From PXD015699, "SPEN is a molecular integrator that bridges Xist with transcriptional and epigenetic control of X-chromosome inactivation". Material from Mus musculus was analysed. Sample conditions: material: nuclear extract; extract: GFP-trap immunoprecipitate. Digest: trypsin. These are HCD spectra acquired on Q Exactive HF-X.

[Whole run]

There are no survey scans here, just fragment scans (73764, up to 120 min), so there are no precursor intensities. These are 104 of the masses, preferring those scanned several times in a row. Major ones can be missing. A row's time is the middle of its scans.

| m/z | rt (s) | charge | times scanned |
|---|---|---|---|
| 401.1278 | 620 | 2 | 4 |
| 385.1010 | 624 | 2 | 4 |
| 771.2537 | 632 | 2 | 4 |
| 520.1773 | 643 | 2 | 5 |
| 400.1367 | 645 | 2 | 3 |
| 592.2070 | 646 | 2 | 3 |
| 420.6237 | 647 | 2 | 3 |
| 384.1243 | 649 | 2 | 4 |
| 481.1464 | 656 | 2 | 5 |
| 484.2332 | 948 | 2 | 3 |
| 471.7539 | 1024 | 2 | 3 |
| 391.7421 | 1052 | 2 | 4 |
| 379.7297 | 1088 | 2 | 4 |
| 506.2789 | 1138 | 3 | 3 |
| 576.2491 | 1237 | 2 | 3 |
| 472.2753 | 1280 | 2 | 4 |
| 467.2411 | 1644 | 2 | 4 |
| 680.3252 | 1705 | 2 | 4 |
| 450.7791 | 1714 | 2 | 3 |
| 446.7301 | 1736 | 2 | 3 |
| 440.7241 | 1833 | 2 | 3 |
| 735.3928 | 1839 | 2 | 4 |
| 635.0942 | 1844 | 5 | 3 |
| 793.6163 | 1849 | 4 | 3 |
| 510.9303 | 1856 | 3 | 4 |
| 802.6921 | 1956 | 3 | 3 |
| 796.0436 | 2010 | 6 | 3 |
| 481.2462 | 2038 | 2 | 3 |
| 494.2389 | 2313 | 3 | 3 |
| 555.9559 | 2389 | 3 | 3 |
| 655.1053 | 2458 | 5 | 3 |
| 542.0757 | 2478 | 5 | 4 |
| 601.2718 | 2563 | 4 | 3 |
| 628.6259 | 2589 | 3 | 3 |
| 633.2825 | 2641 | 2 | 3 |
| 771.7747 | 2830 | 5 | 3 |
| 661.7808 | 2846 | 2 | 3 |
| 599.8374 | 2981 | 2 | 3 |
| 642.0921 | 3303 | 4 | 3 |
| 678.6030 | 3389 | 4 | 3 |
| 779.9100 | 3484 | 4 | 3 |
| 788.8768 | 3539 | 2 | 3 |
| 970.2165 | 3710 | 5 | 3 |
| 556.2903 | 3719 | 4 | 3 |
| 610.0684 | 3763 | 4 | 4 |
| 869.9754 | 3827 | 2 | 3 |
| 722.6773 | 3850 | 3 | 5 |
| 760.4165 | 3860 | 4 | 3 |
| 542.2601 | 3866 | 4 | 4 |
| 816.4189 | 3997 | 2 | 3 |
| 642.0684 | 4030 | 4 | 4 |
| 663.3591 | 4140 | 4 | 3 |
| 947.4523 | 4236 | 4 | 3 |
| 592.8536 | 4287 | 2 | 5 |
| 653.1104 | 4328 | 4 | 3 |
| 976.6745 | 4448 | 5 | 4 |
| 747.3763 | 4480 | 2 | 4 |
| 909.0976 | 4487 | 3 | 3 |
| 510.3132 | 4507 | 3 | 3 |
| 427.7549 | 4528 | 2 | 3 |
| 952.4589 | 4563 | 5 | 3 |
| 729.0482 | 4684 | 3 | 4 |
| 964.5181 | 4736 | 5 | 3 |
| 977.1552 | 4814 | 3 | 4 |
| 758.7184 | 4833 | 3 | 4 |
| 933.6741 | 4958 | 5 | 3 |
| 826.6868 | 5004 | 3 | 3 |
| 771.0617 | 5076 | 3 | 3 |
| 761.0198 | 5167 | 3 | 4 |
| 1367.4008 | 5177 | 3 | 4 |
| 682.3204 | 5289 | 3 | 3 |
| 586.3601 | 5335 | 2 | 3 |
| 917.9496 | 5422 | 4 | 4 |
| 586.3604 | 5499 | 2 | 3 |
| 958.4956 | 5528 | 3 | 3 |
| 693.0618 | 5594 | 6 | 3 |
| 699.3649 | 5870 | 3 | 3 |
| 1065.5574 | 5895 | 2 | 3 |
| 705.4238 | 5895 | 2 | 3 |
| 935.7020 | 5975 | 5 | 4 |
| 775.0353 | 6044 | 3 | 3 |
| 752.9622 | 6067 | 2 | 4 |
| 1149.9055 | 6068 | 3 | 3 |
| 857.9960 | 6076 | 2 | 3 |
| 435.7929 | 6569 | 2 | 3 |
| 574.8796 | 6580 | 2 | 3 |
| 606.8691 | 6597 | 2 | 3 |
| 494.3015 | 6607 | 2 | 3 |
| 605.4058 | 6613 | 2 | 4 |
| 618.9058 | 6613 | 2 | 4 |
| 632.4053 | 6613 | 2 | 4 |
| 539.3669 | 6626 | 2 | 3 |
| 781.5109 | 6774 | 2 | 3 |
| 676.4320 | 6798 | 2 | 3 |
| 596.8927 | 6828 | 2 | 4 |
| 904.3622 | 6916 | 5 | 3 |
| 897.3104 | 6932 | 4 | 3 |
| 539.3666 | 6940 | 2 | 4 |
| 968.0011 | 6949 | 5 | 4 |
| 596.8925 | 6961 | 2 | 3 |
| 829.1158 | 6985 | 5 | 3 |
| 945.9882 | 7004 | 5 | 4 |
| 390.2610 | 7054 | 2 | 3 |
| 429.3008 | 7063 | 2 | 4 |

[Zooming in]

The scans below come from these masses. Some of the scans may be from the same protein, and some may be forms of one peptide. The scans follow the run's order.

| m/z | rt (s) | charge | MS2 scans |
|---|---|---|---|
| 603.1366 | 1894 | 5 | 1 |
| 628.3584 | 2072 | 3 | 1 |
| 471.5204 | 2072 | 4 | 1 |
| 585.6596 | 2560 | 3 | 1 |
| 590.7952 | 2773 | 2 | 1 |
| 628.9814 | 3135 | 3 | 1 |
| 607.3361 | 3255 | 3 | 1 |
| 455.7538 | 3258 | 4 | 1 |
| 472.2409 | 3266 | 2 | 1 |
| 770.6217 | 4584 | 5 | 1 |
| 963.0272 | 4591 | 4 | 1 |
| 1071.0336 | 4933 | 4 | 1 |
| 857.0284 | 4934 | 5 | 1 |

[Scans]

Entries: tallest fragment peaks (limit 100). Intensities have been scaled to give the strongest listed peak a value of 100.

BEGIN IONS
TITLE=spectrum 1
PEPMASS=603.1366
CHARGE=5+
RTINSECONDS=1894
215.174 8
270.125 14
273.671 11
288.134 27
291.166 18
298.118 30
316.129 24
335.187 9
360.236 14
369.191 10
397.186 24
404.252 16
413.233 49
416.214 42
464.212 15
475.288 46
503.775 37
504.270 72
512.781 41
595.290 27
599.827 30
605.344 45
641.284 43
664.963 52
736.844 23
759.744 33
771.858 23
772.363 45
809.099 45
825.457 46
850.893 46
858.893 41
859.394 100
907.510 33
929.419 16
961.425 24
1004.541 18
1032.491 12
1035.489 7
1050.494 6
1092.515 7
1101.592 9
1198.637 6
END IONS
Interpretation: AKPTTVRRPSAAAKPSGHPPPGDFIALGSK
Match confidence: toss-up, 60%
From: Integrator complex subunit 1 (Ints1, Q6P4S8), if the peptide is right
Fragment assignments:
291.166: y3
404.252: y4
475.288: y5
1004.541: y10
1101.592: y11
1198.637: y12
599.827: y12^2
907.510: b18^2
605.344: b18^3
759.744: b23^3
464.212: PPPGD internal

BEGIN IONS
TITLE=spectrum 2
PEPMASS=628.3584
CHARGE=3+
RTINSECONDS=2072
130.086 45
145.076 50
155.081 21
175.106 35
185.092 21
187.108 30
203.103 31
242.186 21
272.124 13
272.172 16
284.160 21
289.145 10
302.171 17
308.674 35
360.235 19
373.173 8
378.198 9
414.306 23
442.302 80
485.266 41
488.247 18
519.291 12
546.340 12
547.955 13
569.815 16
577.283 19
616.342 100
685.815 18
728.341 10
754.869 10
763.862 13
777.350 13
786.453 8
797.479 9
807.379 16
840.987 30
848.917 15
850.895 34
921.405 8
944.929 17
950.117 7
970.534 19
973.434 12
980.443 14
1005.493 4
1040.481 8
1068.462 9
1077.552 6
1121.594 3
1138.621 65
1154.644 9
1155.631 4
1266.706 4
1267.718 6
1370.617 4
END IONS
Interpretation: TTSTLLKPAPSGLPSERK
Match confidence: near certain, 99%
From: Integrator complex subunit 1 (Ints1, Q6P4S8)
Fragment assignments:
519.291: y4
616.342: y5
308.674: y5^2
786.453: y7
970.534: y9
1138.621: y11
569.815: y11^2
1266.706: y12
797.479: y15^2
840.987: y16^2
203.103: b2
1154.644: b12
1267.718: b13
130.086: y1-NH3
1121.594: y11-NH3
185.092: b2-H2O
272.124: b3-H2O
373.173: b4-H2O
175.106: a2
242.186: LK internal
284.160: STL-H2O internal
302.171: STL internal

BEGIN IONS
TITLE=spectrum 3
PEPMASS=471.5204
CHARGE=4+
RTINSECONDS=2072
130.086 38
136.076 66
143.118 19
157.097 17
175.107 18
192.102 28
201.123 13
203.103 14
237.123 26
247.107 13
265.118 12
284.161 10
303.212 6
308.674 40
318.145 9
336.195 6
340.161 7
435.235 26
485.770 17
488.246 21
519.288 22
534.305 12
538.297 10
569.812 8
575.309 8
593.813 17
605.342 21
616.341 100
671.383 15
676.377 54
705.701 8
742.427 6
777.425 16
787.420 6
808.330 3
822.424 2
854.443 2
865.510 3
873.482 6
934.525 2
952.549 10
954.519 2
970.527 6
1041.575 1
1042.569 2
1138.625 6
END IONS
The same neutral mass as scan 2, at another charge and at about the same time. Recurring here: that scan's b2, y4, y5, y5^2, y9, y11 and y11^2.
Interpretation: TTSTLLKPAPSGLPSERK
Match confidence: very likely, 90%
From: Integrator complex subunit 1 (Ints1, Q6P4S8)
Fragment assignments:
303.212: y2
519.288: y4
616.341: y5
308.674: y5^2
873.482: y8
970.527: y9
485.770: y9^2
1041.575: y10
1138.625: y11
569.812: y11^2
203.103: b2
130.086: y1-NH3
175.107: a2
Probable co-eluting peptide: YTAAVPYR [z=2] - b2 265.118, y3 435.235, y4 534.305, y5 605.342, y6 676.377, y7 777.425

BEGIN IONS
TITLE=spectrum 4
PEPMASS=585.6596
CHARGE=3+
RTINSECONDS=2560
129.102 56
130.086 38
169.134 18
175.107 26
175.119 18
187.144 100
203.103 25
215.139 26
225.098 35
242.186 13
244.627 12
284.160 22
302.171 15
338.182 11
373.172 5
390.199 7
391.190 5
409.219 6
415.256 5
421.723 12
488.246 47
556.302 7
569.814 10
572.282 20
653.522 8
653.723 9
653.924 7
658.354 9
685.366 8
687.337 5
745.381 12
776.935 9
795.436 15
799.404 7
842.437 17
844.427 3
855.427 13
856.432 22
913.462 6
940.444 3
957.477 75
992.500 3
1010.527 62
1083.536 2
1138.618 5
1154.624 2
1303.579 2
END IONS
Relative to scan 3, the neutral mass is about 128.10 Da lighter. The peaks in common include that scan's b2. Moved by the same mass, divided by the ion's charge: scan 3's y2 to 175.119 (y1 here), y4 to 391.190 (y3 here), y5 to 488.246 (y4 here), y5^2 to 244.627 (y4^2 here), y8 to 745.381 (y7 here).
Interpretation: TTSTLLKPAPSGLPSER
Match confidence: near certain, 99%
From: Integrator complex subunit 1 (Ints1, Q6P4S8)
Fragment assignments:
175.119: y1
391.190: y3
488.246: y4
244.627: y4^2
658.354: y6
745.381: y7
842.437: y8
421.723: y8^2
913.462: y9
1010.527: y10
1138.618: y11
569.814: y11^2
776.935: y15^2
203.103: b2
373.172: b4-H2O
175.107: a2
284.160: STL-H2O internal
302.171: STL internal
415.256: STLL internal
Probable co-eluting peptide: TITGNIYYAR [z=2] - b2 215.139, y3 409.219, y4 572.282, y5 685.366, y6 799.404, y7 856.432, y8 957.477

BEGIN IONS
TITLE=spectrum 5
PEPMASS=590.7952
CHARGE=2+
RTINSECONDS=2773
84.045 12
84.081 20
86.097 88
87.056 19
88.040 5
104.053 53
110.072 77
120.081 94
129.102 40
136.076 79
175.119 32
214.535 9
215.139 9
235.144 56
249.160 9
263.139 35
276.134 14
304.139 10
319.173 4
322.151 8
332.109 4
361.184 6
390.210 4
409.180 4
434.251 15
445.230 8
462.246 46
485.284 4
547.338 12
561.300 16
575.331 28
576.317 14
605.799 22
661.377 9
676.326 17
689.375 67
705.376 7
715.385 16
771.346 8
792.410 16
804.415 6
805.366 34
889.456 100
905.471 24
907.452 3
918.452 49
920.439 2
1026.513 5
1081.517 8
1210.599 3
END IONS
Interpretation: VYIEDSLGER
Match confidence: near certain, 99%
From: Integrator complex subunit 1 (Ints1, Q6P4S8)
Fragment assignments:
175.119: y1
361.184: y3
561.300: y5
676.326: y6
805.366: y7
918.452: y8
1081.517: y9
263.139: b2
235.144: a2
332.109: EDS internal
84.045: imm. E-H2O
86.097: imm. L/I
88.040: imm. D
136.076: imm. Y
Probable co-eluting peptide: RAAYLNMSEDPSHPSMALNTR [z=4] - y3 390.210, b4 462.246, b5 575.331, b6 689.375, y6 705.376, y8 889.456, b8 907.452, y9 1026.513, y11 1210.599

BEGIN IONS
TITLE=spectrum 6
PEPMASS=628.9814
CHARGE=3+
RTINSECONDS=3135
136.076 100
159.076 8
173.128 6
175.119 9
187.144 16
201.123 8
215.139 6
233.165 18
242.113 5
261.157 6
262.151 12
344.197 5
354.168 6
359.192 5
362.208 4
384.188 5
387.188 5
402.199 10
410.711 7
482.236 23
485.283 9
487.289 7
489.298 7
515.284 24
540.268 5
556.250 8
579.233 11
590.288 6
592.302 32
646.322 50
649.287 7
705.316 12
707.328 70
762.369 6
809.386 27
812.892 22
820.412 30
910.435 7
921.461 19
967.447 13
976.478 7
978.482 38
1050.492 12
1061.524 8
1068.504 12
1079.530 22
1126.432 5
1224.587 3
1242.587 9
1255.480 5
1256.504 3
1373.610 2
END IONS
Interpretation: FITLLADTSDSRSSESR
Match confidence: very likely, 90%
From: Integrator complex subunit 1 (Ints1, Q6P4S8)
Fragment assignments:
175.119: y1
262.151: y2
556.250: y10^2
649.287: y12^2
762.369: y14^2
812.892: y15^2
261.157: b2
362.208: b3
344.197: b3-H2O
233.165: a2
Probable co-eluting peptide: KGTDIMYTGTLDCWRK [z=3] - b4 402.199, b5 515.284, y4 592.302, b6 646.322, y5 707.328, b7 809.386, y6 820.412, b8 910.435, y7 921.461, y8 978.482, b10 1068.504, y9 1079.530, y10 1242.587

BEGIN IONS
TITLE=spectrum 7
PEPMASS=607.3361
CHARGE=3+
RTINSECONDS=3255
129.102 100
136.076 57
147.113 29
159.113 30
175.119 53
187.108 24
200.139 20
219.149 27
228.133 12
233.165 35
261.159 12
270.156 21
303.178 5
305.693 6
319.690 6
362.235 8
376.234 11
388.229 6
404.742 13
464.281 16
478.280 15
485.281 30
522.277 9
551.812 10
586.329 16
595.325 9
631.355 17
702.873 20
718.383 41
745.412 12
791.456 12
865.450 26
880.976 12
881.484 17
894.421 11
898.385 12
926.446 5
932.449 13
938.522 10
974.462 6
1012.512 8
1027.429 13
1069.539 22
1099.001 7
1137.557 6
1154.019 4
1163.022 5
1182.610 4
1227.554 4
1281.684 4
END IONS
Interpretation: RRPEVLGFFSTNLQR
Match confidence: near certain, 99%
From: Integrator complex subunit 1 (Ints1, Q6P4S8)
Fragment assignments:
175.119: y1
303.178: y2
631.355: y5
718.383: y6
865.450: y7
1012.512: y8
1069.539: y9
1182.610: y10
1281.684: y11
270.156: b4^2
319.690: b5^2
376.234: b6^2
404.742: b7^2
478.280: b8^2
551.812: b9^2
595.325: b10^2
702.873: b12^2
522.277: b4-NH3
791.456: b7-NH3
938.522: b8-NH3
586.329: b10-H2O^2

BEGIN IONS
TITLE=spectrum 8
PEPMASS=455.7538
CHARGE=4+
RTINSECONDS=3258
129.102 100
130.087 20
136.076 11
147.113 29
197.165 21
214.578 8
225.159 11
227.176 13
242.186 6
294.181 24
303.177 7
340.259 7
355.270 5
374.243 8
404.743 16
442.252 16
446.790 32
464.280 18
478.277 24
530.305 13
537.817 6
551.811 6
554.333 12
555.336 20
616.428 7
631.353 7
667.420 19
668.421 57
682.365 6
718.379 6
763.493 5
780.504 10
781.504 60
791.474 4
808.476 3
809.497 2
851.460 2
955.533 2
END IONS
Same neutral mass as scan 7, at another charge and at about the same time. Shared peaks include that scan's b7^2, b8^2, b9^2, y2, y5 and y6.
Interpretation: RRPEVLGFFSTNLQR
Match confidence: very likely, 90%
From: Integrator complex subunit 1 (Ints1, Q6P4S8)
Fragment assignments:
303.177: y2
530.305: y4
631.353: y5
718.379: y6
808.476: b7
404.743: b7^2
478.277: b8^2
551.811: b9^2
Probable co-eluting peptide: KLILFFK [z=2] - y1 147.113, b2 242.186, y2 294.181, b3 355.270, y4 554.333, y5 667.420, y6 780.504

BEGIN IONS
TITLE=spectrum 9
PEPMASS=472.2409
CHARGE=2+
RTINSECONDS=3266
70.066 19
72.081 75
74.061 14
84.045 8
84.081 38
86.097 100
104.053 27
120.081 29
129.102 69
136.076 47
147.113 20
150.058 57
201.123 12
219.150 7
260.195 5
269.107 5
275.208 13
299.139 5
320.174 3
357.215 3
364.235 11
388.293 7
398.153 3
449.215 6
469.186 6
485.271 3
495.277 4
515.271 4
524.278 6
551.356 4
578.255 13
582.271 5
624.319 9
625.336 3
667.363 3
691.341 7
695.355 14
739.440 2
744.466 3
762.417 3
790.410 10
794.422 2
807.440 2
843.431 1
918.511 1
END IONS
Interpretation: ILHMEAVM
Match confidence: near certain, 99%
From: Integrator complex subunit 1 (Ints1, Q6P4S8)
Fragment assignments:
150.058: y1
364.235: b3
495.277: b4
624.319: b5
695.355: b6
794.422: b7
667.363: a6
269.107: HM internal
398.153: HME internal
469.186: HMEA internal
72.081: imm. V
84.045: imm. E-H2O
86.097: imm. L/I
104.053: imm. M

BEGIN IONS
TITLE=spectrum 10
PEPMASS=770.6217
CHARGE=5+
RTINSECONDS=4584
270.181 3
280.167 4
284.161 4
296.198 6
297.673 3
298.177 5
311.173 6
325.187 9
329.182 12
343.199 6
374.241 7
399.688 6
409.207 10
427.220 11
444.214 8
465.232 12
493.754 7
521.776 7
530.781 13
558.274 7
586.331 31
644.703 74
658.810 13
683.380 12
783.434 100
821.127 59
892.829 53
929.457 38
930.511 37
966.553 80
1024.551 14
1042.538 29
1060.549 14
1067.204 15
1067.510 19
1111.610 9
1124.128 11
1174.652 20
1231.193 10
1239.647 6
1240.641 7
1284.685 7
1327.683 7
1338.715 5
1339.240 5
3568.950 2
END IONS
Interpretation: QTITESSSLLLSQLTSLDPQGPPRRPPPHILDQVK
Match confidence: toss-up, 60%
From: Integrator complex subunit 1 (Ints1, Q6P4S8), if the peptide is right
Fragment assignments:
374.241: y3
966.553: y17^2
644.703: y17^3
1124.128: y20^2
1174.652: y21^2
783.434: y21^3
1231.193: y22^2
821.127: y22^3
892.829: y24^3
930.511: y25^3
343.199: b3
1060.549: b10
325.187: b3-H2O
427.220: b4-NH3
929.457: b9-H2O
1042.538: b10-H2O
311.173: LSQ-H2O internal
329.182: LSQ internal

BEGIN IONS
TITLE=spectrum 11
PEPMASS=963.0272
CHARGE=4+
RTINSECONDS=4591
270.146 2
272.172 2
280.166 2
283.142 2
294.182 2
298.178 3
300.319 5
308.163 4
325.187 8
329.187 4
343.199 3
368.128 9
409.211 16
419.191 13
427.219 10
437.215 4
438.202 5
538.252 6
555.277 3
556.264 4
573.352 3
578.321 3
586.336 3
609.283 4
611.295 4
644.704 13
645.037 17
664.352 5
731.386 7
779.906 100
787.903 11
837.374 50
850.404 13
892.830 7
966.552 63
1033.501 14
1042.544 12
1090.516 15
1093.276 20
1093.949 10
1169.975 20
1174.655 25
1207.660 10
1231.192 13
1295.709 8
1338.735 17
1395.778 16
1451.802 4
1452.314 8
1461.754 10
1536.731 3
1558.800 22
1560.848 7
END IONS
Interpretation: QTITESSSLLLSQLTSLDPQGPPRRPPPHILDQVK
Match confidence: toss-up, 60%
From: Integrator complex subunit 1 (Ints1, Q6P4S8), if the peptide is right
Fragment assignments:
966.552: y17^2
644.704: y17^3
1174.655: y21^2
1231.192: y22^2
1338.735: y24^2
892.830: y24^3
343.199: b3
325.187: b3-H2O
427.219: b4-NH3
555.277: b5-H2O
556.264: b5-NH3
1042.544: b10-H2O
283.142: PQG internal
645.037: y17^3+i

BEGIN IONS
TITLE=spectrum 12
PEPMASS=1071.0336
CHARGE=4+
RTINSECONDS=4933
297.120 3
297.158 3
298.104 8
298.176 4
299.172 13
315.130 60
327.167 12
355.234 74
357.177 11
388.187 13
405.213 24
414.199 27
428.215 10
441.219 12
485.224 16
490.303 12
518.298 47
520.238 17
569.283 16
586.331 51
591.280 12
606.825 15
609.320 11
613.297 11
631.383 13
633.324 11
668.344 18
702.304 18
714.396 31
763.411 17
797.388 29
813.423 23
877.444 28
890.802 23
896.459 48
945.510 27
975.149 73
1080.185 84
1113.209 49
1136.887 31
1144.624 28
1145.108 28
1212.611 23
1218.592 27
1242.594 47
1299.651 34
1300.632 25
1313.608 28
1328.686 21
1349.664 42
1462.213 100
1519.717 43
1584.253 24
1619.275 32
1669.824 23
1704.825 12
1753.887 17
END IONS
Interpretation: LLQYLDQAVAQDPQTLEQNIMDKNYMAHLVEVQHER
Match confidence: very likely, 90%
From: Integrator complex subunit 1 (Ints1, Q6P4S8)
Fragment assignments:
441.219: y3
569.283: y4
668.344: y5
797.388: y6
896.459: y7
609.320: y10^2
1753.887: y14
877.444: y14^2
1242.594: y20^2
1349.664: y22^2
1462.213: y24^2
975.149: y24^3
1519.717: y25^2
1619.275: y27^2
355.234: b3
518.298: b4
631.383: b5
945.510: b8
1328.686: b23^2
490.303: a4
299.172: QAV internal
315.130: DQA internal
327.167: PQT internal
357.177: LDQ internal
405.213: LQY internal
414.199: DQAV internal
428.215: LDQA internal
520.238: QYLD internal

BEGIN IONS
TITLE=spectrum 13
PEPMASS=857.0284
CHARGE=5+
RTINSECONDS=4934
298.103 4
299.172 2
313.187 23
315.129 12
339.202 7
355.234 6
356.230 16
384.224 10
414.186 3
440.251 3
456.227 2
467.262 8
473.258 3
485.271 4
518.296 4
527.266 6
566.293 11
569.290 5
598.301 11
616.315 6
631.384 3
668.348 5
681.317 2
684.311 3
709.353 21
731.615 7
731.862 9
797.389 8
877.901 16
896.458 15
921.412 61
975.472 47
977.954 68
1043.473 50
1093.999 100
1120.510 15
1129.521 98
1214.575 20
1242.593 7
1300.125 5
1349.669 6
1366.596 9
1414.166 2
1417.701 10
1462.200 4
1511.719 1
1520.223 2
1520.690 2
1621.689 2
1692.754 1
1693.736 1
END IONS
Same neutral mass as scan 12, in a different charge state and at about the same time. Shared peaks include scan 12's b5, y4, y5, y6, y7, y20^2, y22^2 and y24^2.
Interpretation: LLQYLDQAVAQDPQTLEQNIMDKNYMAHLVEVQHER
Match confidence: very likely, 90%
From: Integrator complex subunit 1 (Ints1, Q6P4S8)
Fragment assignments:
569.290: y4
668.348: y5
797.389: y6
896.458: y7
1511.719: y12
1242.593: y20^2
1349.669: y22^2
1462.200: y24^2
355.234: b3
518.296: b4
631.384: b5
Probable co-eluting peptide: AAGLATMISTMRPDIDNMDEYVR [z=3] - b4 313.187, b5 384.224, b6 485.271, y4 566.293, b7 616.315, y5 681.317, y11 1366.596

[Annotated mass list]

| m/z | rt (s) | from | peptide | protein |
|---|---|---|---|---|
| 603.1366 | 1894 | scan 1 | AKPTTVRRPSAAAKPSGHPPPGDFIALGSK (uncertain) | Ints1, if the peptide is right |
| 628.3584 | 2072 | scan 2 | TTSTLLKPAPSGLPSERK | Ints1 |
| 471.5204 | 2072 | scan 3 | TTSTLLKPAPSGLPSERK | Ints1 |
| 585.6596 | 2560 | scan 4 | TTSTLLKPAPSGLPSER | Ints1 |
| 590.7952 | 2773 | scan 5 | VYIEDSLGER | Ints1 |
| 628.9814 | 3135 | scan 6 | FITLLADTSDSRSSESR | Ints1 |
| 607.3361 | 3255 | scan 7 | RRPEVLGFFSTNLQR | Ints1 |
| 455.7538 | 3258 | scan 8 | RRPEVLGFFSTNLQR | Ints1 |
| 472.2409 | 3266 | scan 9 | ILHMEAVM | Ints1 |
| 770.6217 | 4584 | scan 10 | QTITESSSLLLSQLTSLDPQGPPRRPPPHILDQVK (uncertain) | Ints1, if the peptide is right |
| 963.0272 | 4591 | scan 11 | QTITESSSLLLSQLTSLDPQGPPRRPPPHILDQVK (uncertain) | Ints1, if the peptide is right |
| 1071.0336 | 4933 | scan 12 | LLQYLDQAVAQDPQTLEQNIMDKNYMAHLVEVQHER | Ints1 |
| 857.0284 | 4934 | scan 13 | LLQYLDQAVAQDPQTLEQNIMDKNYMAHLVEVQHER | Ints1 |

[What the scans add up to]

- Scans 2, 3, 4, 5, 6, 7, 8, 9, 12 and 13: 7 peptides of Integrator complex subunit 1 (Ints1, Q6P4S8). These scans cover residues 41-58, 229-238, 1263-1298, 1847-1863, 2081-2095 and 2188-2195 of its 2195 residues. Scans 1, 10 and 11 may belong here too.